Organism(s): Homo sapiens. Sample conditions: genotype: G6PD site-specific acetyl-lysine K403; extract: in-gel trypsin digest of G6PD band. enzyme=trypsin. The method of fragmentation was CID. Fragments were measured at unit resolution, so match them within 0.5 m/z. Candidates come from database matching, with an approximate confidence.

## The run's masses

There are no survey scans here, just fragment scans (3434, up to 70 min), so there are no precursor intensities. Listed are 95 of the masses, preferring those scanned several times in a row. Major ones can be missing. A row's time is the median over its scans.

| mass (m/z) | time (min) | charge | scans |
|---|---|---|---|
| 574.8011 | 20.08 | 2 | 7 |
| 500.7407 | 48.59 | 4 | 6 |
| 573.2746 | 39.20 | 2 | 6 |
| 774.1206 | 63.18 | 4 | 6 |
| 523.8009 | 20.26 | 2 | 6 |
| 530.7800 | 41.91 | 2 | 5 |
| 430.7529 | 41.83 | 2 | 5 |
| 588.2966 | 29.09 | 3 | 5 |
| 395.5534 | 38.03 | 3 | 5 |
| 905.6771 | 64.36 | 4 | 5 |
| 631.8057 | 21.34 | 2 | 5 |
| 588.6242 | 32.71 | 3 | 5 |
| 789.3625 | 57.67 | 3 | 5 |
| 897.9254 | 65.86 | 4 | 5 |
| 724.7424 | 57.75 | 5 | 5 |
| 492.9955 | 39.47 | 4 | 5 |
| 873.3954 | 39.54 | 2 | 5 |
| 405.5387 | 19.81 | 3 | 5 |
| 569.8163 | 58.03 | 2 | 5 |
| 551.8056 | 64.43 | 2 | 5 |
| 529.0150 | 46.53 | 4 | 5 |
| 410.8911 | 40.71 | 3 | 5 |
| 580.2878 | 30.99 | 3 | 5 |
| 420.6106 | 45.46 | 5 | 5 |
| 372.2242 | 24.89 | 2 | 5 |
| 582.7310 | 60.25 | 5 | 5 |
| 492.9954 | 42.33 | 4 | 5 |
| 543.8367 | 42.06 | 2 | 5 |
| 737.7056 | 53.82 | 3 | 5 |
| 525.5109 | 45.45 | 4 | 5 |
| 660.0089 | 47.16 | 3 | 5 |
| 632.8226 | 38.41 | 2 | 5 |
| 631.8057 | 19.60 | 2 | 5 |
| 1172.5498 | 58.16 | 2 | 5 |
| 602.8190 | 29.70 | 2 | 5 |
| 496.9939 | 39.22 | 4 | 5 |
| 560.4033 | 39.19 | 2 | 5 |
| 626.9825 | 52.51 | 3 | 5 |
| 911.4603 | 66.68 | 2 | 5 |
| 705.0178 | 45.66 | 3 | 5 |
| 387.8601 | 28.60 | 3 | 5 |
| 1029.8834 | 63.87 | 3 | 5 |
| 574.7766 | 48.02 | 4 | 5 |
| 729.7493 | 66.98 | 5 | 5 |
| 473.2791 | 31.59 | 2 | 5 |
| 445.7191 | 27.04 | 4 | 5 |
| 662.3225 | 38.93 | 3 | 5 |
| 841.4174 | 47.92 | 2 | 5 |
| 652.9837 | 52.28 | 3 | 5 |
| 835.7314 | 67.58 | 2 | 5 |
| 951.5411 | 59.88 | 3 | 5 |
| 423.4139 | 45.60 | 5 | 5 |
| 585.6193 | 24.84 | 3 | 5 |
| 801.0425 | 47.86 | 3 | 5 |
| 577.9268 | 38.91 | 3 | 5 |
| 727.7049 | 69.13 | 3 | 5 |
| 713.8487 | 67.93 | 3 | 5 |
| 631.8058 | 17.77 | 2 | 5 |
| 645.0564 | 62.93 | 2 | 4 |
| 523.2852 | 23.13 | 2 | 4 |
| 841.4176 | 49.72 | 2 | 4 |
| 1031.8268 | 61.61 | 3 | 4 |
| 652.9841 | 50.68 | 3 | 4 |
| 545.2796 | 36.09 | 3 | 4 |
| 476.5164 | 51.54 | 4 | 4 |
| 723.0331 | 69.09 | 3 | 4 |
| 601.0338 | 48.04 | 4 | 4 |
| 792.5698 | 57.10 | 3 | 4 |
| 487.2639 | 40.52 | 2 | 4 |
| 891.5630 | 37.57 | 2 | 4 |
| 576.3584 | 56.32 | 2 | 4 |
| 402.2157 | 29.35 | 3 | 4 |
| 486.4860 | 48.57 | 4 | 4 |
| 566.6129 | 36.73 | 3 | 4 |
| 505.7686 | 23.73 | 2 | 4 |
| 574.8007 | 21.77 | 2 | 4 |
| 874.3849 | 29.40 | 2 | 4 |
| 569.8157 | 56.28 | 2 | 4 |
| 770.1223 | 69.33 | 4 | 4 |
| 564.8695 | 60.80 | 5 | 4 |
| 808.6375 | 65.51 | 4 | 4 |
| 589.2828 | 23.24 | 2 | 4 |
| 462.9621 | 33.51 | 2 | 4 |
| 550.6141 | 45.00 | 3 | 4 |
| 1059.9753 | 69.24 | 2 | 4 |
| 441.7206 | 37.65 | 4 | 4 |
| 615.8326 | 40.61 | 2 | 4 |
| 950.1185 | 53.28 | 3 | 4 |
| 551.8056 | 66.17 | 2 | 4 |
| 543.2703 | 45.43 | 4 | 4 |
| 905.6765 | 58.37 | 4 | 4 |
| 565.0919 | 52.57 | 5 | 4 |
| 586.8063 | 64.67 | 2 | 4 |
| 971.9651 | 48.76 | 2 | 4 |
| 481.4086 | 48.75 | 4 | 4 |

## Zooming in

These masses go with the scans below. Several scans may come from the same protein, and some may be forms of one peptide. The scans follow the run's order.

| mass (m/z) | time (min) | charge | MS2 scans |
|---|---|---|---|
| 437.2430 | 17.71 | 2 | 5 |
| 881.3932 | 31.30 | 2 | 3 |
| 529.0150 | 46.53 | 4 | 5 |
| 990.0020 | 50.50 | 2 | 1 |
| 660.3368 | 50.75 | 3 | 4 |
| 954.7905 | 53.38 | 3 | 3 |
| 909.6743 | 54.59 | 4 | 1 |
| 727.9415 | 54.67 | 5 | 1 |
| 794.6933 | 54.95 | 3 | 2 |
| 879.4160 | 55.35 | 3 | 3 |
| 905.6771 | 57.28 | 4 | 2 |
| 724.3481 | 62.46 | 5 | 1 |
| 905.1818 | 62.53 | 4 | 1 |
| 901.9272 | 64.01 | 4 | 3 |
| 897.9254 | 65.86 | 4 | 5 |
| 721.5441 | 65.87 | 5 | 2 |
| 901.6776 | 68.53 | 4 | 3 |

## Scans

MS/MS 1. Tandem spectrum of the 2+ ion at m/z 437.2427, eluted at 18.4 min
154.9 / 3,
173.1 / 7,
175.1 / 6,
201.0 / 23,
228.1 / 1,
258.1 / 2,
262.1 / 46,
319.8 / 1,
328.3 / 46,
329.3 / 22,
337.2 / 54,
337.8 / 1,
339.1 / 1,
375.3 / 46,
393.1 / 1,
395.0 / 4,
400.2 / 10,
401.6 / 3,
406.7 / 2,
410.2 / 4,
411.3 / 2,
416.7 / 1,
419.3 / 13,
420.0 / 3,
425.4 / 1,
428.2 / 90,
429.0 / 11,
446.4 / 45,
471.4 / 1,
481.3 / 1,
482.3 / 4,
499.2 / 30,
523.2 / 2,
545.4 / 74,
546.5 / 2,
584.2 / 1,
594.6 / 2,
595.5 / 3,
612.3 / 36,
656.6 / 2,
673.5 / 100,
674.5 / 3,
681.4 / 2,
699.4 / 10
Fragment annotation: 173.1 (a2); 175.1 (y1); 201.0 (b2); 262.1 (y2); 337.2 (y6^2); 375.3 (y3); 400.2 (a4); 410.2 (b4-18); 446.4 (y4); 482.3 (b5-17); 499.2 (b5); 545.4 (y5); 546.5 (y5 iso1); 595.5 (b6-17); 612.3 (b6); 673.5 (y6); 674.5 (y6 iso1); 699.4 (b7)
Putative peptide: AEQVALSR
Match confidence: 99%
Other possibilities: -

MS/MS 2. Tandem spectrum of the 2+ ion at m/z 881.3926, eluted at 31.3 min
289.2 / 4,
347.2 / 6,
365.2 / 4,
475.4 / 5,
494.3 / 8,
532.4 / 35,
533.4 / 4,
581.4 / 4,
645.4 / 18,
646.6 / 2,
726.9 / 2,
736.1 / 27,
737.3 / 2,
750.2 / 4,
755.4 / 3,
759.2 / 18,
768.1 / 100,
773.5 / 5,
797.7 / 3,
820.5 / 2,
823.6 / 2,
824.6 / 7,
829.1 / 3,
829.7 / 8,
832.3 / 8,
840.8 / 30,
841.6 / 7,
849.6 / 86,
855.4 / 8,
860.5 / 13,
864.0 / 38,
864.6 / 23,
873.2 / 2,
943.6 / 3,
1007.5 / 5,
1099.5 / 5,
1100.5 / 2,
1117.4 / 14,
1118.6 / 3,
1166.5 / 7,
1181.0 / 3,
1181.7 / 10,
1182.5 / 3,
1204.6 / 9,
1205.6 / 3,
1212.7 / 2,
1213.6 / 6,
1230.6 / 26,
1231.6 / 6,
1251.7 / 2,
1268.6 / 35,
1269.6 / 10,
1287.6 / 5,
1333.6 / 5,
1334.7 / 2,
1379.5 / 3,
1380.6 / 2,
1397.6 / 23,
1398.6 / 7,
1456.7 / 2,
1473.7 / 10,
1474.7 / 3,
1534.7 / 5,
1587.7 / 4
Fragment annotation: 289.2 (y2); 347.2 (b3-18); 365.2 (b3); 475.4 (y3); 494.3 (b4); 532.4 (y4); 533.4 (y4 iso1); 581.4 (b5); 645.4 (y5); 646.6 (y5 iso1); 737.3 (b6-18); 755.4 (b6); 768.1 (y12^2); 773.5 (y6); 824.6 (y13^2); 860.5 (y7); 1007.5 (y8); 1099.5 (b9-18); 1117.4 (b9); 1118.6 (b9 iso1); 1181.7 (y9); 1182.5 (y9 iso1); 1212.7 (b10-18); 1213.6 (b10-17); 1230.6 (b10); 1231.6 (b10 iso1); 1268.6 (y10); 1269.6 (y10 iso1); 1287.6 (b11); 1397.6 (y11); 1398.6 (y11 iso1); 1456.7 (b12-17); 1473.7 (b12); 1474.7 (b12 iso1); 1534.7 (y12); 1587.7 (b13)
Putative peptide: NIHESC(+71.04)M(+15.99)SQIGWNR
Match confidence: 90%
Other possibilities: -

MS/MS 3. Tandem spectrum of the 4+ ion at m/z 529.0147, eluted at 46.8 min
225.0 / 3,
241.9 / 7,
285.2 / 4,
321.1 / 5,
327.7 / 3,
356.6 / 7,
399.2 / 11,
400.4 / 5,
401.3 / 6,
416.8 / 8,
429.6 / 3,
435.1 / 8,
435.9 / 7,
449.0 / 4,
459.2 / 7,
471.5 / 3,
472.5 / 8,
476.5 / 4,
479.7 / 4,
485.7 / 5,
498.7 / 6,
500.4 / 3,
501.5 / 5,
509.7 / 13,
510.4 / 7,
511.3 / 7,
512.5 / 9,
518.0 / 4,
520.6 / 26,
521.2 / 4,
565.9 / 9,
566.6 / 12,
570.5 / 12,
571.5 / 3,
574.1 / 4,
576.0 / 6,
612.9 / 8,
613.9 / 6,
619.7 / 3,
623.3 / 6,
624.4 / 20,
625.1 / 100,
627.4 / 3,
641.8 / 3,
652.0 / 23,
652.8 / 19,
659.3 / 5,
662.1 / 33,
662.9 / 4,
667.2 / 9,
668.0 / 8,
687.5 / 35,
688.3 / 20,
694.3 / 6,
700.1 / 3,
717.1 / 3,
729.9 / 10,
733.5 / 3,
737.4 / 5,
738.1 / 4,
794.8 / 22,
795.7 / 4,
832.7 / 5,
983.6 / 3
Fragment annotation: 565.9 (y8^2); 624.4 (b5-17); 625.1 (y15^3); 652.0 (y10^2); 687.5 (y11^2); 794.8 (y13^2); 983.6 (b9)
Putative peptide: LQFHDVAGDIFHQQC(+57.02)K(+14.02)R
Match confidence: 75%
Other possibilities: LQFHDVAGDIFHQQC(+57.02)KR(+14.02) (5%)
These differ only in where the modification sits.

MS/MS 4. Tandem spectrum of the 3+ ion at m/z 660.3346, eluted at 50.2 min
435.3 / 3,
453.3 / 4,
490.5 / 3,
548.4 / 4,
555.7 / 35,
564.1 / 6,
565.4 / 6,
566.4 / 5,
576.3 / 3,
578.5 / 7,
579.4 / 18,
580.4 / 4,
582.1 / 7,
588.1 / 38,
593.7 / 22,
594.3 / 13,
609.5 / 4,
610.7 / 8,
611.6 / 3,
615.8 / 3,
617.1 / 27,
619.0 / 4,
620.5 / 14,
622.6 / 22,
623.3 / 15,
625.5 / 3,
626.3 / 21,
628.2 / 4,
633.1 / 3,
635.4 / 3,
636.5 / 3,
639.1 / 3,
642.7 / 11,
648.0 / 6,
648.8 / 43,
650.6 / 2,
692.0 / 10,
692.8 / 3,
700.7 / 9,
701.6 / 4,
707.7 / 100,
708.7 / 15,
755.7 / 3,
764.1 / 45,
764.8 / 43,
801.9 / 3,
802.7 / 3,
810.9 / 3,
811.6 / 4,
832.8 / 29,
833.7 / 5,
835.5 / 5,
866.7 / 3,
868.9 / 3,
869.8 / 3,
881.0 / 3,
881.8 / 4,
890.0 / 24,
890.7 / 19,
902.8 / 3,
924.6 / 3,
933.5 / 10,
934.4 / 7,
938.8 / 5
Fragment annotation: 453.3 (b4); 555.7 (y13^3); 579.4 (y4); 580.4 (y4 iso1); 593.7 (y14^3); 620.5 (y9^2); 692.0 (b12-18^2); 700.7 (b12^2); 707.7 (y11^2); 764.1 (y12^2); 764.8 (b13^2); 832.8 (y13^2); 890.0 (y14^2); 933.5 (y15^2)
Putative peptide: LSN(+0.98)HISSLFREDQIYR
Match confidence: 55%
Other possibilities: LSNHISSLFREDQ(+0.98)IYR (35%)
These differ only in where the modification sits.

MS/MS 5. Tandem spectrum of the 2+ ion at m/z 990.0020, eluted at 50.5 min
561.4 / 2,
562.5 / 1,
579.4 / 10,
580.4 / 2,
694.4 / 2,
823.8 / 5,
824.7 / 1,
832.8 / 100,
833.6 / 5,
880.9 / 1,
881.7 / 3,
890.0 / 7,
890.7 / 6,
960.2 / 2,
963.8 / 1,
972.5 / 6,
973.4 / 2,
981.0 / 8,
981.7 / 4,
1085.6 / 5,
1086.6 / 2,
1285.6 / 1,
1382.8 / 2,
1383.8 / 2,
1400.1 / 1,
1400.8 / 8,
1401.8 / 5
Fragment annotation: 561.4 (y4-18); 579.4 (y4); 580.4 (y4 iso1); 694.4 (y5); 832.8 (y13^2); 890.0 (y14^2); 972.5 (a9); 981.0 (prec-18^2); 1382.8 (b12-18); 1400.8 (b12); 1401.8 (b12 iso1)
Putative peptide: LSN(+0.98)HISSLFREDQIYR
Match confidence: 75%
Other possibilities: -

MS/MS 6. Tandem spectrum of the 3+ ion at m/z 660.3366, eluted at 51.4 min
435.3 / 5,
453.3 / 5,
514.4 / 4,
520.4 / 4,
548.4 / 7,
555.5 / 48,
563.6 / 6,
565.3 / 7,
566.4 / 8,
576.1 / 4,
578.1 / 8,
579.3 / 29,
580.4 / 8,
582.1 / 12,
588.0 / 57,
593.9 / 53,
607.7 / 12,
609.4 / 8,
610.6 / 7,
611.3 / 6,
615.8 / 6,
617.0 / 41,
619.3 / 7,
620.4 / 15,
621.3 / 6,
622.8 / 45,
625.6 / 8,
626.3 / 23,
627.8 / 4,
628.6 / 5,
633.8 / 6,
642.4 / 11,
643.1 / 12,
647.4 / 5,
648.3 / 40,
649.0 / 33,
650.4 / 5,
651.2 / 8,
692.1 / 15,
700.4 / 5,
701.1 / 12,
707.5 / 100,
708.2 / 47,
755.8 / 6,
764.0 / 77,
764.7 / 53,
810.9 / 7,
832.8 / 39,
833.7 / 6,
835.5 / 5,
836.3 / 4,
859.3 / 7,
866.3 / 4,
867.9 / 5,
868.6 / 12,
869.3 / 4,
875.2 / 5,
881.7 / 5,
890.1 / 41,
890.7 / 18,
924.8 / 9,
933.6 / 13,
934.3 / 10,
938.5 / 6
Fragment annotation: 453.3 (b4); 555.5 (y13^3); 566.4 (b5); 579.3 (y4); 580.4 (y4 iso1); 593.9 (y14^3); 620.4 (y9^2); 622.8 (y15^3); 692.1 (b12-18^2); 701.1 (b12^2); 707.5 (y11^2); 764.0 (y12^2); 832.8 (y13^2); 890.1 (y14^2); 933.6 (y15^2)
Putative peptide: LSN(+0.98)HISSLFREDQIYR
Match confidence: 95%
Other possibilities: -

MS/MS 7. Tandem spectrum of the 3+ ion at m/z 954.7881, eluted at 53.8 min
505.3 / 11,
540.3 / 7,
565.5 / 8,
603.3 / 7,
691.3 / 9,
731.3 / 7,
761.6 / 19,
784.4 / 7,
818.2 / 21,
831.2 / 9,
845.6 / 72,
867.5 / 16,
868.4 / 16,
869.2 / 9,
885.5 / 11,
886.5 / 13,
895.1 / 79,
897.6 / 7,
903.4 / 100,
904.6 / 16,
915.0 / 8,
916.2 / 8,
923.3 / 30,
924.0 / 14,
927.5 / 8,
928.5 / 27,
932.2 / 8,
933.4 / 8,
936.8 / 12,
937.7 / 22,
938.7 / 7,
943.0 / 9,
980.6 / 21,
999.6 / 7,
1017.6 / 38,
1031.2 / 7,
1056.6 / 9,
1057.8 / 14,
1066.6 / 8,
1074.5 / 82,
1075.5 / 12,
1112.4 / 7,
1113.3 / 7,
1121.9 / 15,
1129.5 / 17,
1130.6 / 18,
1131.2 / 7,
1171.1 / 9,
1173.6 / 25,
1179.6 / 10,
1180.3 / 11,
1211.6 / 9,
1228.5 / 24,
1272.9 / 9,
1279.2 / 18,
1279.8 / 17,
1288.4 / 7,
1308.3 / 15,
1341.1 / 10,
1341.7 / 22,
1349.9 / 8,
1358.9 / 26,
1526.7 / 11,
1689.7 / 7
Fragment annotation: 505.3 (y5); 565.5 (b10^2); 603.3 (b5); 691.3 (y7); 731.3 (b6); 761.6 (y15^2); 784.4 (b7-18); 818.2 (y16^2); 845.6 (b15^2); 867.5 (y17^2); 895.1 (b16^2); 903.4 (y9); 904.6 (y9 iso1); 923.3 (b17^2); 980.6 (b18^2); 999.6 (y10-18); 1017.6 (y10); 1031.2 (y20^2); 1066.6 (y21^2); 1074.5 (y11); 1075.5 (y11 iso1); 1129.5 (b10); 1130.6 (y22^2); 1173.6 (y12); 1179.6 (b22^2); 1180.3 (y23^2); 1211.6 (b11-17); 1228.5 (b11); 1272.9 (b24^2); 1279.2 (y25-18^2); 1288.4 (y25^2); 1308.3 (b25^2); 1341.7 (b12); 1358.9 (b26^2); 1526.7 (b14); 1689.7 (b15)
Putative peptide: C(+71.04)ISEVQANNVVLGQYVGNPDGEGEATK
Match confidence: 70%
Other possibilities: -

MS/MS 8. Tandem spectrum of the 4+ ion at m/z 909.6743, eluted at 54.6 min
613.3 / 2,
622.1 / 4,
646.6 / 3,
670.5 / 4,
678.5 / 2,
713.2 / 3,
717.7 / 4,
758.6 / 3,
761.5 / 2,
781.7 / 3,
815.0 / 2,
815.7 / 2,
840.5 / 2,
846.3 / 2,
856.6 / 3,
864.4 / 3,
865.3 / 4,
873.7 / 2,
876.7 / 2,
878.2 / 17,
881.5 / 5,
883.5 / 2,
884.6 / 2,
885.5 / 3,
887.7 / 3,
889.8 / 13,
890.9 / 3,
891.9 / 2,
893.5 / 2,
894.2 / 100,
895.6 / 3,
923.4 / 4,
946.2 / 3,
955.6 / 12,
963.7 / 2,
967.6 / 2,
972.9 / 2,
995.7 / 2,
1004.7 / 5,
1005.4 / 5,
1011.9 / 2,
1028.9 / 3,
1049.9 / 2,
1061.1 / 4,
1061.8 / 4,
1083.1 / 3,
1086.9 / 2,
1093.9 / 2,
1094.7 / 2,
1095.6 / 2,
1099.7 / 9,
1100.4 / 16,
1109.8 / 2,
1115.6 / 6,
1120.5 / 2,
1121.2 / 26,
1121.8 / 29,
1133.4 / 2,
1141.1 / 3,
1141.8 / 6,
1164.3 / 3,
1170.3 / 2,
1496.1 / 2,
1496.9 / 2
Fragment annotation: 889.8 (y23-18^3); 1004.7 (y18^2); 1061.1 (y19^2); 1121.2 (b29^3); 1141.1 (y20^2)
Putative peptide: DVMQNHLLQM(+31.99)LC(+57.02)LVAM(+15.99)EKPASTNSDDVRDEK
Match confidence: 40%
Other possibilities: DVM(+31.99)QNHLLQMLC(+57.02)LVAM(+15.99)EKPASTNSDDVRDEK (40%)
These differ only in where the modification sits.

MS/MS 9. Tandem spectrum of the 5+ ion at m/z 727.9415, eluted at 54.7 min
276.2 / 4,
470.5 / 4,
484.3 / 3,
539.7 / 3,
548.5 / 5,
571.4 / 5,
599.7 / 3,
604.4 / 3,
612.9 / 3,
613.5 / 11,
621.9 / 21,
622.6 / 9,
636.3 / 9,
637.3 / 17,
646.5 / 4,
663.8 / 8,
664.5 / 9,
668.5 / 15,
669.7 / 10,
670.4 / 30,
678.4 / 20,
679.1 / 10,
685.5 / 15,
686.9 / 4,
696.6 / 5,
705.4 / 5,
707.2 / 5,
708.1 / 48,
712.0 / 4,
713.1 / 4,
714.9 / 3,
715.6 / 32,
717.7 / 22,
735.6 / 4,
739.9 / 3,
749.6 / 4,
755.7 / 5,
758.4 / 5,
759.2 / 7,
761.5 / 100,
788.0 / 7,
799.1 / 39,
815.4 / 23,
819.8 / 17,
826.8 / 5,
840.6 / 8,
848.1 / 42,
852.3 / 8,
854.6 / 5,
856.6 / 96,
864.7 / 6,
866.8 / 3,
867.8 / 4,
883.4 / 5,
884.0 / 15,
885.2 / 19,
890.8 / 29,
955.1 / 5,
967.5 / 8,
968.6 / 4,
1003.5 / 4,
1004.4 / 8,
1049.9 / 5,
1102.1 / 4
Fragment annotation: 276.2 (y2); 613.5 (y16^3); 621.9 (b10^2); 637.3 (y17^3); 646.5 (y5); 678.4 (b11^2); 708.1 (y19^3); 717.7 (y13^2); 761.5 (y6); 799.1 (y21^3); 955.1 (y17^2); 1102.1 (b18^2)
Putative peptide: DVMQNHLLQM(+31.99)LC(+57.02)LVAM(+15.99)EKPASTNSDDVRDEK
Match confidence: 20%
Other possibilities: DVM(+31.99)QNHLLQMLC(+57.02)LVAM(+15.99)EKPASTNSDDVRDEK (15%)
These differ only in where the modification sits.

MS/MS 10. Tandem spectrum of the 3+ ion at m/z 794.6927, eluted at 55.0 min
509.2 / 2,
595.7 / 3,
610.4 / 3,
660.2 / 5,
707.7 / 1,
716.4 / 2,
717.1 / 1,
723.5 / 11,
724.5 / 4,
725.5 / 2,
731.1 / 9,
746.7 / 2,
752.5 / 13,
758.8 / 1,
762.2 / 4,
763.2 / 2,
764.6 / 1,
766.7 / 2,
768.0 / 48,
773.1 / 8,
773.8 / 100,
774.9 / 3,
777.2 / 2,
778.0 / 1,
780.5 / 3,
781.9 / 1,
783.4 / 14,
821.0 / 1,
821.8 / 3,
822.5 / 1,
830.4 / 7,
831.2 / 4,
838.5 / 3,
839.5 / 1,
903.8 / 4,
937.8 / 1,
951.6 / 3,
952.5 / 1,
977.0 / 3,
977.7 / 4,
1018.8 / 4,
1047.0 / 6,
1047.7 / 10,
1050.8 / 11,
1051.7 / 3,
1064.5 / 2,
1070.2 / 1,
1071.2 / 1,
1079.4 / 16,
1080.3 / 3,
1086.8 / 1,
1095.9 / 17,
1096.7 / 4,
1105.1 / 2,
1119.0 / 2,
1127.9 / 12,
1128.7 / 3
Fragment annotation: 610.4 (y5); 723.5 (y6); 773.1 (y13^2 or b13^2); 951.6 (y8); 952.5 (y8 iso1); 977.0 (y16^2); 1047.7 (b18^2); 1050.8 (y17^2); 1079.4 (y18^2); 1095.9 (b19-18^2 or b19-17^2); 1127.9 (y19^2)
Putative peptide: KPGM(+15.99)FFNPEESELDLTYGNR with a sodium ion in place of a proton (+21.982 Da) (unlocalised)
Match confidence: 80%
Other possibilities: KP(+15.99)GMFFNPEESELDLTYGNR, carrying a sodium ion in place of a proton (+21.982 Da) at an undetermined site (5%)
These differ only in where the modification sits.

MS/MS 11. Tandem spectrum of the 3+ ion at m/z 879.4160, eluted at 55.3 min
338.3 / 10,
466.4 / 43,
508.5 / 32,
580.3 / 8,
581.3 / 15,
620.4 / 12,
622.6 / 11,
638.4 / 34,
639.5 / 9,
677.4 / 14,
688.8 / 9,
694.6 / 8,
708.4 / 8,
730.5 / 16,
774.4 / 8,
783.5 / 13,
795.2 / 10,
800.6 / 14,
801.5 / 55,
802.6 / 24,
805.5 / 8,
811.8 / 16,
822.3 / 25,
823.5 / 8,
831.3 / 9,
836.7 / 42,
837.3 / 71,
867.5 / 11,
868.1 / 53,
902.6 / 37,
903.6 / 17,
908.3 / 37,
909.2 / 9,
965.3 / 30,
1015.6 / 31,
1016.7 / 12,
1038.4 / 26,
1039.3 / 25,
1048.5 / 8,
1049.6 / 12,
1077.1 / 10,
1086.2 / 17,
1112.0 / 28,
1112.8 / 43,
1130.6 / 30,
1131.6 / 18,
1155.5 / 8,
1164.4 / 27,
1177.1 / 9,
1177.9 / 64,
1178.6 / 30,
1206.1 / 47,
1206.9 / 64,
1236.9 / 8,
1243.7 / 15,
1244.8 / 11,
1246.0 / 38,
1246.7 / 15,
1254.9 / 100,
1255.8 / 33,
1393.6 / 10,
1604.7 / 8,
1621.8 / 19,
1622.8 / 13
Fragment annotation: 466.4 (y3); 508.5 (y8^2); 581.3 (y4); 620.4 (y5-18); 622.6 (y10^2); 638.4 (y5); 639.5 (y5 iso1); 708.4 (b6); 730.5 (y12^2); 783.5 (y6-18); 795.2 (y13^2); 801.5 (y6); 802.6 (y6 iso1); 805.5 (b7-17); 811.8 (b14^2); 836.7 (y21^3); 868.1 (b15^2); 902.6 (y7); 903.6 (y7 iso1); 908.3 (y15^2); 965.3 (y16^2); 1015.6 (y8); 1016.7 (y8 iso1); 1038.4 (y17^2); 1048.5 (b9); 1077.1 (b19-18^2); 1086.2 (b19^2); 1112.0 (y18^2); 1130.6 (y9); 1131.6 (y9 iso1); 1164.4 (b20^2); 1177.9 (y19^2); 1206.1 (y20^2); 1236.9 (b21-18^2); 1243.7 (y10); 1244.8 (y10 iso1); 1246.0 (b21^2); 1254.9 (y21^2); 1393.6 (b12); 1604.7 (b14-17); 1621.8 (b14); 1622.8 (b14 iso1)
Putative peptide: KPGMFFNPEESELDLTYGN(+0.98)RYK
Match confidence: 95%
Other possibilities: -

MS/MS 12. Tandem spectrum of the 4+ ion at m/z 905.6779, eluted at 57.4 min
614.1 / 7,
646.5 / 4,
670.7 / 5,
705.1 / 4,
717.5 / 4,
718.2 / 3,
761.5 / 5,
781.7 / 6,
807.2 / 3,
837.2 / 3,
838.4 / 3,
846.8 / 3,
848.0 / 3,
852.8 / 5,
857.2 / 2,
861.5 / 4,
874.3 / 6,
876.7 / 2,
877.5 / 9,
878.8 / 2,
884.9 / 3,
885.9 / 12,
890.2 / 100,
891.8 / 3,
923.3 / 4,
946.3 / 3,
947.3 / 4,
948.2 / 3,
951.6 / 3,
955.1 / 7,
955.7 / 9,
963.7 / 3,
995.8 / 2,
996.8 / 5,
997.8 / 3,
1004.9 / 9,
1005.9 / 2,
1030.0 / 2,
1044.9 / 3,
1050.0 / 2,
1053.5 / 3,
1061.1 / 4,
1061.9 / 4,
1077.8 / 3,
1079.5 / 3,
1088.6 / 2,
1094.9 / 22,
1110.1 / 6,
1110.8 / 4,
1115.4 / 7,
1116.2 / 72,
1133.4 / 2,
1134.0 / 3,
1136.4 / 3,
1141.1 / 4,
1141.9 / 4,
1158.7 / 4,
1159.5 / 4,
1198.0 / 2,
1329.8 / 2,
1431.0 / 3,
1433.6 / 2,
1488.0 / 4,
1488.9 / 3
Fragment annotation: 646.5 (y5); 761.5 (y6); 890.2 (y23^3); 951.6 (b8); 955.1 (y17^2); 1004.9 (y18^2); 1030.0 (b17^2); 1061.1 (y19^2); 1079.5 (b9); 1141.1 (y20^2); 1433.6 (y13)
Putative peptide: DVMQNHLLQM(+15.99)LC(+57.02)LVAM(+15.99)EKPASTNSDDVRDEK
Match confidence: 95%
Other possibilities: -

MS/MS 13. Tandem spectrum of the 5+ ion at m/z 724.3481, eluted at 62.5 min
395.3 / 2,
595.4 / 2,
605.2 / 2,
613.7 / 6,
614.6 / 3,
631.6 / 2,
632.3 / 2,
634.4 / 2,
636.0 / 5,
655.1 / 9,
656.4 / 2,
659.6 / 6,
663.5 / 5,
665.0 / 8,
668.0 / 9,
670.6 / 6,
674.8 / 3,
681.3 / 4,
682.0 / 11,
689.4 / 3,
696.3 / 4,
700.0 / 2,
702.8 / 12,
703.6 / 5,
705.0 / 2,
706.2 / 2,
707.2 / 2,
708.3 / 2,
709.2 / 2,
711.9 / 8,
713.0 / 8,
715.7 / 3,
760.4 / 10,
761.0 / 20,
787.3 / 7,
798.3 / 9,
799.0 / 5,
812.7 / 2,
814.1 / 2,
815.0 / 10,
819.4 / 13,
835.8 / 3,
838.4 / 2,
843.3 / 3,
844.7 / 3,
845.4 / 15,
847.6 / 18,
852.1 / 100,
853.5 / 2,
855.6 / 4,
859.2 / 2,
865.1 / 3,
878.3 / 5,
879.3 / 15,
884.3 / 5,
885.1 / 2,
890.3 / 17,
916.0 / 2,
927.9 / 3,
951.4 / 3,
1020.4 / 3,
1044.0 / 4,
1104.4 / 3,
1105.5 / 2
Fragment annotation: none
Putative peptide: unassigned

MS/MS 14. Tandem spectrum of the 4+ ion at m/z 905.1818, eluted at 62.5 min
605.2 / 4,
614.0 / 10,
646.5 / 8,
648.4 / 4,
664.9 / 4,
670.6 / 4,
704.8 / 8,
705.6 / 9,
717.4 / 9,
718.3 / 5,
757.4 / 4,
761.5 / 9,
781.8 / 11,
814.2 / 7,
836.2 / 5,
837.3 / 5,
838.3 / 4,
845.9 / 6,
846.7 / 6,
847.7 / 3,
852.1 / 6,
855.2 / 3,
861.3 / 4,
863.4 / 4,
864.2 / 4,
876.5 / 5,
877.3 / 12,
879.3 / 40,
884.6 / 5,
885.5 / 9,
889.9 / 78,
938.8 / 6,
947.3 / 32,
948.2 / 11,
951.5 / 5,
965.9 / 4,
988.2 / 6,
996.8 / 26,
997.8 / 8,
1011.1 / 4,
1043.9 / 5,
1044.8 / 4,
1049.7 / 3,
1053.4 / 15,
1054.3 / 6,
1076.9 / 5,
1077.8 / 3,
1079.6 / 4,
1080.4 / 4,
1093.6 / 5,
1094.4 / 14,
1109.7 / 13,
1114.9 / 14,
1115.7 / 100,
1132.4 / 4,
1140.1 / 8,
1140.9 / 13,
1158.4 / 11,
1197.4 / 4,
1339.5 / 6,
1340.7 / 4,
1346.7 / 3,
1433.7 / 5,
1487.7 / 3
Against scan 12, this peptide measures about 1.98 Da lighter. Recurring here: scan 12's b8, b9, y5, y6 and y13.
Fragment annotation: 614.0 (b10^2); 646.5 (y5); 717.4 (y13^2); 761.5 (y6); 781.8 (y14^2); 845.9 (y15^2); 876.5 (y7); 889.9 (y23^3 or b15-18^2); 947.3 (y17^2); 951.5 (b8); 996.8 (y18^2); 1053.4 (y19^2); 1079.6 (b9); 1140.1 (y20^2); 1339.5 (b11); 1340.7 (b11 iso1); 1433.7 (y13)
Putative peptide: DVMQNHLLQM(+15.99)LC(+71.04)LVAMEKPASTNSDDVRDEK
Match confidence: 85%
Other possibilities: -

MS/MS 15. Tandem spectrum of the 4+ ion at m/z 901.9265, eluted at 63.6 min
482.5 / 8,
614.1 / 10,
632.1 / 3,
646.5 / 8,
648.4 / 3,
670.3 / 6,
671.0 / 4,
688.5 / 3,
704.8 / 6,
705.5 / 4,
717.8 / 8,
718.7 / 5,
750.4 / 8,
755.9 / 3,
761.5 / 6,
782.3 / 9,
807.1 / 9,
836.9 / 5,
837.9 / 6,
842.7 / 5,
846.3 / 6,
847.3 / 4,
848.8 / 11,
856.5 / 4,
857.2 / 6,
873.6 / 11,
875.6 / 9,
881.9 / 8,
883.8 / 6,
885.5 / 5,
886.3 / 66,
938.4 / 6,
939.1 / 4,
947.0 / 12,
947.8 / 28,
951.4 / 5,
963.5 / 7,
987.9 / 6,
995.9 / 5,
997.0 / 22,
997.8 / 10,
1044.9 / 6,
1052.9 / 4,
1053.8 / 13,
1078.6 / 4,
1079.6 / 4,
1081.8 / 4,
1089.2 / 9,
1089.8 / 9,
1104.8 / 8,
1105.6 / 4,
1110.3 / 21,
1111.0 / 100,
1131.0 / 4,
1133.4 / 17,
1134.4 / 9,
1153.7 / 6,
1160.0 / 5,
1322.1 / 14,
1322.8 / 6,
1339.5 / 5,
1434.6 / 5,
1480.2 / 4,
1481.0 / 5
Compared with scan 12, the neutral mass is about 15.01 Da lighter. Recurring here: scan 12's b8, y5 and y6. Shifted by that mass, divided by the ion's charge: scan 12's y17^2 to 947.8, y18^2 to 997.0, y19^2 to 1053.8, y20^2 to 1133.4.
Fragment annotation: 482.5 (y8^2); 614.1 (b10^2); 646.5 (y5); 670.3 (b11^2); 761.5 (y6); 782.3 (y14^2); 807.1 (b13^2); 846.3 (y15^2); 856.5 (b14^2); 947.8 (y17^2); 951.4 (b8); 963.5 (y8); 997.0 (y18^2); 1053.8 (y19^2); 1078.6 (y9); 1133.4 (y20^2); 1322.1 (b23^2); 1434.6 (y13); 1480.2 (b26^2)
Putative peptide: DVMQNHLLQM(+15.99)LC(+57.02)LVAMEKPASTN(+0.98)SDDVRDEK
Match confidence: 85%
Other possibilities: DVM(+15.99)QNHLLQMLC(+57.02)LVAMEKPASTN(+0.98)SDDVRDEK (10%)
These differ only in where the modification sits.

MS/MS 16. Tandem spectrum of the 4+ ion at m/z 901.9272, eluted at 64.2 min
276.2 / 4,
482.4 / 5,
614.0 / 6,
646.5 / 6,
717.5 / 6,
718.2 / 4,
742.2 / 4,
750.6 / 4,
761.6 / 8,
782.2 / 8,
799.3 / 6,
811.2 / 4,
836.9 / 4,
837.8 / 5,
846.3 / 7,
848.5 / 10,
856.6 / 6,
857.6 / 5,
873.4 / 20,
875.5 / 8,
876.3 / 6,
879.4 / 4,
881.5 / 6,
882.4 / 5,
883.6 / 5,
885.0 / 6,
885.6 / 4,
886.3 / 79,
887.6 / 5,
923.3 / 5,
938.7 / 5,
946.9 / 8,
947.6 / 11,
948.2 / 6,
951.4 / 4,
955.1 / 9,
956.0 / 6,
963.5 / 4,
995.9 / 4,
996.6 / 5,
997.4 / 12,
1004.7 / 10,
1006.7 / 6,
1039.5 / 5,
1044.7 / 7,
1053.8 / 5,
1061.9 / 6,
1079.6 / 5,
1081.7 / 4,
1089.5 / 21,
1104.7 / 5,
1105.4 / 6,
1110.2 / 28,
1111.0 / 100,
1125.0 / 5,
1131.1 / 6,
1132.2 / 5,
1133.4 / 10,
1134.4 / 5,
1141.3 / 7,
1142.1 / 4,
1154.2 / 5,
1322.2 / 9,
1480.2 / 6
Fragment annotation: 276.2 (y2); 482.4 (y8^2); 646.5 (y5); 717.5 (y13^2); 848.5 (b14^2); 951.4 (b8); 955.1 (y17^2); 963.5 (y8); 1004.7 (y18^2); 1079.6 (b9); 1110.2 (b29^3); 1141.3 (y20^2)
Putative peptide: DVMQNHLLQMLC(+57.02)LVAM(+15.99)EKPASTNSDDVRDEK with an M+1 precursor
Match confidence: 60%
Other possibilities: DVMQNHLLQMLC(+57.02)LVAM(+15.99)EKPASTN(+0.98)SDDVRDEK (15%); DVMQNHLLQM(+15.99)LC(+57.02)LVAMEKPASTN(+0.98)SDDVRDEK (10%)

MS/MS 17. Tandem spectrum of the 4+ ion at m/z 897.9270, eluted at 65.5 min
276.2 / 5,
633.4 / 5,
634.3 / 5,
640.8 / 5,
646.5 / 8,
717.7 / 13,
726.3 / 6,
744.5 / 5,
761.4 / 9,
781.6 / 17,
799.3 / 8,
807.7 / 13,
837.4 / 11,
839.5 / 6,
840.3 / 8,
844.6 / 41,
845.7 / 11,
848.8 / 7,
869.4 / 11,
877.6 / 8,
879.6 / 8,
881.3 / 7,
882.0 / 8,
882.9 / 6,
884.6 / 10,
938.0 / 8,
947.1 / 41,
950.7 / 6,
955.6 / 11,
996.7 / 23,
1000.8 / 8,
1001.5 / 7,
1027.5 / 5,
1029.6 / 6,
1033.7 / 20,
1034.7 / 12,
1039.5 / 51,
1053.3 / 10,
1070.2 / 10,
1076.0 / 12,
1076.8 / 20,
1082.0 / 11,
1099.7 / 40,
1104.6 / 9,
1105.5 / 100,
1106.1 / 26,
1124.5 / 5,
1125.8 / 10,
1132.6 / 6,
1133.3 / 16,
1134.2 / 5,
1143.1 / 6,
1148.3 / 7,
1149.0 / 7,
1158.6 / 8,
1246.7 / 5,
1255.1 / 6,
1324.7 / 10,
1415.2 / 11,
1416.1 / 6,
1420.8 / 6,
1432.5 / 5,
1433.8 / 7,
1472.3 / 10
Fragment annotation: 276.2 (y2); 633.4 (y11^2); 646.5 (y5); 717.7 (y13^2); 726.3 (b6); 744.5 (y6-17); 761.4 (y6); 781.6 (y14^2); 799.3 (b13^2); 839.5 (b7); 848.8 (b14^2); 884.6 (b15^2); 947.1 (y17^2); 996.7 (y18^2); 1039.5 (y27^3); 1053.3 (y19^2); 1082.0 (y28^3); 1105.5 (b29^3); 1125.8 (y29^3); 1133.3 (y20^2); 1158.6 (y30^3); 1255.1 (y22^2); 1324.7 (b11); 1415.2 (b25^2); 1432.5 (y25^2); 1433.8 (y13); 1472.3 (b26^2)
Putative peptide: DVMQN(+0.98)HLLQMLC(+57.02)LVAMEKPASTNSDDVRDEK
Match confidence: 45%
Other possibilities: DVMQ(+0.98)NHLLQMLC(+57.02)LVAMEKPASTNSDDVRDEK (40%); DVMQNHLLQ(+0.98)MLC(+57.02)LVAMEKPASTNSDDVRDEK (5%)
These differ only in where the modification sits.

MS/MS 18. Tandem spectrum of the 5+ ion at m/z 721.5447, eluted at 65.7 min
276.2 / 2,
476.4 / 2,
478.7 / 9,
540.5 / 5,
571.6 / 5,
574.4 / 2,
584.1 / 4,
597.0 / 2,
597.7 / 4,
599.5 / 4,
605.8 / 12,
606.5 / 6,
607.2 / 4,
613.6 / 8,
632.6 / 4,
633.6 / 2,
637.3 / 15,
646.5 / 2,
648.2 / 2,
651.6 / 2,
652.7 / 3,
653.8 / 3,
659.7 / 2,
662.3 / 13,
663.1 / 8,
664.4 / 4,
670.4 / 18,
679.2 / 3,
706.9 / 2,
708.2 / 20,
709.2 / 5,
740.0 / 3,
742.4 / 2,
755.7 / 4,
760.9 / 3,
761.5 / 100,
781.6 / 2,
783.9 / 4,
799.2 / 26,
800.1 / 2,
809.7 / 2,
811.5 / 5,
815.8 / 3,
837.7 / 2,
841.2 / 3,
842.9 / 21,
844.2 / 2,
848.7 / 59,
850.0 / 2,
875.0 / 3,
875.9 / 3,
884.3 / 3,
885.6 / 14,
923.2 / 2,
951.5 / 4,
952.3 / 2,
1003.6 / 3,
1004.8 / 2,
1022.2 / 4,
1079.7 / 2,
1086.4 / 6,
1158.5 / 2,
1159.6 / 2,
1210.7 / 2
Compared with scan 12, the neutral mass is about 16.00 Da lighter. Recurring here: scan 12's b8 and y6. Moved by the same mass, divided by the ion's charge: scan 12's b17^2 to 1022.2.
Fragment annotation: 476.4 (b8^2); 540.5 (b9^2); 605.8 (b10^2); 637.3 (y17^3); 662.3 (b11^2); 670.4 (y18^3); 761.5 (y6); 848.7 (b14^2); 951.5 (b8); 952.3 (b8 iso1); 1022.2 (b17^2); 1210.7 (b10)
Putative peptide: DVMQNHLLQMLC(+57.02)LVAM(+15.99)EKPASTNSDDVRDEK
Match confidence: 98%
Other possibilities: -

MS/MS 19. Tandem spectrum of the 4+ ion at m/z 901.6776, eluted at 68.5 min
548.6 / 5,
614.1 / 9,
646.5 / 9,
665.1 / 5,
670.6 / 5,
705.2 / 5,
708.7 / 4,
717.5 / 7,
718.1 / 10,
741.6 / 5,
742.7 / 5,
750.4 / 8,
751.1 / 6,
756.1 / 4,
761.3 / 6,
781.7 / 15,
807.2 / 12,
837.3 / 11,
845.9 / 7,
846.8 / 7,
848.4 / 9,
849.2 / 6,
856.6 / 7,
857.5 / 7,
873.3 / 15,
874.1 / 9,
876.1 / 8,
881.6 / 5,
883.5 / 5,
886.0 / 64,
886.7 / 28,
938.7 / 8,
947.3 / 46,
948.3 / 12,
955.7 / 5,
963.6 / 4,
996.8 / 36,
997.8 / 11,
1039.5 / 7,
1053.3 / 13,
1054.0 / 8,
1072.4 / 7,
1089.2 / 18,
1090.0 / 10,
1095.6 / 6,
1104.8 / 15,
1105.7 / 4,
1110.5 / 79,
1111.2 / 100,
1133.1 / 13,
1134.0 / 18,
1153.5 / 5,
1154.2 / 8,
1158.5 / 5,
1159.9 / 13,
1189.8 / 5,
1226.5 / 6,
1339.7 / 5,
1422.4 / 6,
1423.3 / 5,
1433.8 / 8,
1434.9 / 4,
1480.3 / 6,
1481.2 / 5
Compared with scan 12, this peptide measures about 16.00 Da lighter. Recurring here: scan 12's y5, y6 and y13. Moved by the same mass, divided by the ion's charge: scan 12's y17^2 to 947.3, y18^2 to 996.8, y19^2 to 1053.3, y20^2 to 1133.1.
Fragment annotation: 614.1 (b10^2); 646.5 (y5); 717.5 (y13^2); 750.4 (b12^2); 761.3 (y6); 781.7 (y14^2); 807.2 (b13^2); 845.9 (y15^2); 856.6 (b14^2); 947.3 (y17^2); 963.6 (y8); 996.8 (y18^2); 1053.3 (y19^2); 1095.6 (b9); 1110.5 (b29^3); 1133.1 (y20^2); 1189.8 (y21^2); 1226.5 (b10); 1339.7 (b11); 1422.4 (b25^2); 1433.8 (y13); 1434.9 (y13 iso1)
Putative peptide: DVM(+15.99)QNHLLQMLC(+57.02)LVAMEKPASTNSDDVRDEK
Match confidence: 90%
Other possibilities: DVMQNHLLQM(+15.99)LC(+57.02)LVAMEKPASTNSDDVRDEK (10%)
These differ only in where the modification sits.

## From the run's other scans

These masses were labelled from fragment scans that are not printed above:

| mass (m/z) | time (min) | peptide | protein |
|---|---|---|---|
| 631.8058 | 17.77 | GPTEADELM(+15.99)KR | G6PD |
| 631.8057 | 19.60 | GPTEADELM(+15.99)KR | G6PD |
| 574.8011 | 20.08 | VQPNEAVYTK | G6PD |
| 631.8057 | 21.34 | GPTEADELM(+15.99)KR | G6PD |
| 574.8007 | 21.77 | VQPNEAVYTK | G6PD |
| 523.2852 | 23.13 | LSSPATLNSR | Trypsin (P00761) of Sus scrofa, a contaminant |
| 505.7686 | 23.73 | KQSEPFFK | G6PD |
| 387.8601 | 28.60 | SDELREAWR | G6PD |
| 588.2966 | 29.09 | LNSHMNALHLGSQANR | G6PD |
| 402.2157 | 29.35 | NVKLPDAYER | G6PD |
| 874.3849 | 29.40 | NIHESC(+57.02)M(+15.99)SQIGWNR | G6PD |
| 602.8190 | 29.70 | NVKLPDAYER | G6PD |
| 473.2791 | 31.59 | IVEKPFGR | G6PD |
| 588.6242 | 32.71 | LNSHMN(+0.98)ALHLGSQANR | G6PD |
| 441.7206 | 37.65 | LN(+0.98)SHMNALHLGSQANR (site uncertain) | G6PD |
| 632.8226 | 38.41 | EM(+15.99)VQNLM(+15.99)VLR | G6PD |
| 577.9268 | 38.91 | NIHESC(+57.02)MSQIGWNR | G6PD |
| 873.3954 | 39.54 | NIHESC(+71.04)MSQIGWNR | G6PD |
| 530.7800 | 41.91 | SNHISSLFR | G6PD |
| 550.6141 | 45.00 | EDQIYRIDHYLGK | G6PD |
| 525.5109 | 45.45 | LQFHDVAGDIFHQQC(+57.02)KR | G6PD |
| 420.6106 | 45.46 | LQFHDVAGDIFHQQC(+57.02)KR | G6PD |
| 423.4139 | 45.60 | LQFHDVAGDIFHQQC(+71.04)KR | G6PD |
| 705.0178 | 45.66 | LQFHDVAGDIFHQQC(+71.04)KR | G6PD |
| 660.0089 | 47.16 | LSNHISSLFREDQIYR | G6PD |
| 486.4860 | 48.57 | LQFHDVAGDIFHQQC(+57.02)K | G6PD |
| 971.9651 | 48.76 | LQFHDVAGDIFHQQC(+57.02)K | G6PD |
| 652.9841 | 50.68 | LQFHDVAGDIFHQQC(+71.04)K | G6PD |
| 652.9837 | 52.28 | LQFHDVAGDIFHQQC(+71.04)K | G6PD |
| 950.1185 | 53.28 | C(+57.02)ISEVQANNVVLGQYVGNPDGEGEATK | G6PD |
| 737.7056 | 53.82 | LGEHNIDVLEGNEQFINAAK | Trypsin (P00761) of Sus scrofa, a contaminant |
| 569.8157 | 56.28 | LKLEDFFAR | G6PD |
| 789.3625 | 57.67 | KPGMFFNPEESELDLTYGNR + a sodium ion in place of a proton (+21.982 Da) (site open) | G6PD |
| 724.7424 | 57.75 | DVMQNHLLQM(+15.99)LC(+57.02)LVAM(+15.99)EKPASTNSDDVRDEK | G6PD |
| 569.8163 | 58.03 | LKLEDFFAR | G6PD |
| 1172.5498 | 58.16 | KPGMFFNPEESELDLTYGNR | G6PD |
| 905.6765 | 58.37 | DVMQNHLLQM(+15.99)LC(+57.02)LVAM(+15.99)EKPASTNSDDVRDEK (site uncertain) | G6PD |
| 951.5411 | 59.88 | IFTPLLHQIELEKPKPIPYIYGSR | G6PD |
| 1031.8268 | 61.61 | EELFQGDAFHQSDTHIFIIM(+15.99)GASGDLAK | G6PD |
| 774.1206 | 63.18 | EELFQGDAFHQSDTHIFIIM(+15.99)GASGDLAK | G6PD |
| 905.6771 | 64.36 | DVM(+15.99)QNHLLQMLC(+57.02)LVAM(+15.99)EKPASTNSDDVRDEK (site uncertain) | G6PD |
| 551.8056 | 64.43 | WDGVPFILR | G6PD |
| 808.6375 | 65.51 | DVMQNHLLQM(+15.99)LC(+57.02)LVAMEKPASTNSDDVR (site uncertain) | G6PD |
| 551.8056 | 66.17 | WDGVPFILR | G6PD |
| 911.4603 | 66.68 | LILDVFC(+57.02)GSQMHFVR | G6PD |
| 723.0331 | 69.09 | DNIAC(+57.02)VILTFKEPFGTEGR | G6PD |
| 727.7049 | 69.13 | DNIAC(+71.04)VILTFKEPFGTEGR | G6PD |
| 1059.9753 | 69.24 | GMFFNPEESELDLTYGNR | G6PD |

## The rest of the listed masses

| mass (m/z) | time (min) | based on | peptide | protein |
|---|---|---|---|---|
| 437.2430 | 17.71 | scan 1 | AEQVALSR | G6PD |
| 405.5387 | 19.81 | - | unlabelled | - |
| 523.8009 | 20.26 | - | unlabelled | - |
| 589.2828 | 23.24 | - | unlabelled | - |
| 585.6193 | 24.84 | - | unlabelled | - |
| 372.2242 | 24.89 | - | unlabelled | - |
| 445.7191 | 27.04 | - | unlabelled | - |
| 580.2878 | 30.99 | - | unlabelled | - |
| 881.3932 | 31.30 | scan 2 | NIHESC(+71.04)M(+15.99)SQIGWNR | G6PD |
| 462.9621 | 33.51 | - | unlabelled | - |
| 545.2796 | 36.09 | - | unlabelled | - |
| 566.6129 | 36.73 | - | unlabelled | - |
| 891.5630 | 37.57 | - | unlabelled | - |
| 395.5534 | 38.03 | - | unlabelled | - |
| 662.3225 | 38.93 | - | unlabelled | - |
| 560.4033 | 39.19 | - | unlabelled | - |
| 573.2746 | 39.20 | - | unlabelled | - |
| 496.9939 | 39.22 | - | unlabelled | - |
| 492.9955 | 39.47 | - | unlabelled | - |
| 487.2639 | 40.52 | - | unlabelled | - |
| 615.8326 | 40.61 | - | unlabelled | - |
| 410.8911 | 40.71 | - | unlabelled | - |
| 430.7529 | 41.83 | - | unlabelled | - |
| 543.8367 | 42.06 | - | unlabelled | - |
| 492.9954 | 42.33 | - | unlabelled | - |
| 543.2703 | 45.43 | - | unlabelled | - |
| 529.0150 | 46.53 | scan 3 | LQFHDVAGDIFHQQC(+57.02)K(+14.02)R (site uncertain) | G6PD |
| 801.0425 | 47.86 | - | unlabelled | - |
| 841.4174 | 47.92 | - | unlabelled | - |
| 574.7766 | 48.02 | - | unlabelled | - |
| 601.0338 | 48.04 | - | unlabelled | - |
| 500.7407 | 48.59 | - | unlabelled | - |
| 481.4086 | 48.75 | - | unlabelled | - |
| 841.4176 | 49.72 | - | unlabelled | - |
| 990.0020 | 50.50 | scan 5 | LSN(+0.98)HISSLFREDQIYR (uncertain) | G6PD, if the peptide is right |
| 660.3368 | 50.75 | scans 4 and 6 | LSN(+0.98)HISSLFREDQIYR | G6PD |
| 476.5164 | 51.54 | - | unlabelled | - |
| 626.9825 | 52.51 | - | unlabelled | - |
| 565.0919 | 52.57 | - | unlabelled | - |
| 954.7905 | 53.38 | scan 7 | C(+71.04)ISEVQANNVVLGQYVGNPDGEGEATK (uncertain) | G6PD, if the peptide is right |
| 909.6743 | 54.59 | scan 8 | DVMQNHLLQM(+31.99)LC(+57.02)LVAM(+15.99)EKPASTNSDDVRDEK (only a guess) | G6PD, if the peptide is right |
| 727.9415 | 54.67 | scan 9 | DVMQNHLLQM(+31.99)LC(+57.02)LVAM(+15.99)EKPASTNSDDVRDEK (only a guess) | G6PD, if the peptide is right |
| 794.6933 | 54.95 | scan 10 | KPGM(+15.99)FFNPEESELDLTYGNR, carrying a sodium ion in place of a proton (+21.982 Da) at an undetermined site (site uncertain) | G6PD |
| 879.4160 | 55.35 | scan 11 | KPGMFFNPEESELDLTYGN(+0.98)RYK | G6PD |
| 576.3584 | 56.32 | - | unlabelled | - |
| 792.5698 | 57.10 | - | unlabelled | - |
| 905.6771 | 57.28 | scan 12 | DVMQNHLLQM(+15.99)LC(+57.02)LVAM(+15.99)EKPASTNSDDVRDEK | G6PD |
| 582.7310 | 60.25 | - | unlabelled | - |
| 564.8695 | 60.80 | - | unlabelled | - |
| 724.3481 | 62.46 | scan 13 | unlabelled | - |
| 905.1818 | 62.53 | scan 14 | DVMQNHLLQM(+15.99)LC(+71.04)LVAMEKPASTNSDDVRDEK | G6PD |
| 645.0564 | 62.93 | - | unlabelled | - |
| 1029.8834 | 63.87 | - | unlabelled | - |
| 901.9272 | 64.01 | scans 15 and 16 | DVMQNHLLQM(+15.99)LC(+57.02)LVAMEKPASTN(+0.98)SDDVRDEK (site uncertain) | G6PD |
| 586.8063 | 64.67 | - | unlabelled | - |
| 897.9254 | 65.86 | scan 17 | DVMQN(+0.98)HLLQMLC(+57.02)LVAMEKPASTNSDDVRDEK (site uncertain) | G6PD |
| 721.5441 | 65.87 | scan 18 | DVMQNHLLQMLC(+57.02)LVAM(+15.99)EKPASTNSDDVRDEK | G6PD |
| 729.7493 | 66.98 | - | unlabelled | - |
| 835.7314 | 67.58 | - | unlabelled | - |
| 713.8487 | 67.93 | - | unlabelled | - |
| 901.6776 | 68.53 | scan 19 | DVM(+15.99)QNHLLQMLC(+57.02)LVAMEKPASTNSDDVRDEK (site uncertain) | G6PD |
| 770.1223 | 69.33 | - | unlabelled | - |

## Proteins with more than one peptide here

- Scans 1, 2, 3, 4, 6, 10, 11, 12, 14, 15, 16, 17, 18 and 19: 7 peptides of Glucose-6-phosphate 1-dehydrogenase (G6PD, P11413). These scans cover residues 2-9, 153-166, 183-198, 258-288, 371-387 and 408-429 of its 515 residues. Scans 5, 7, 8 and 9 may belong here too.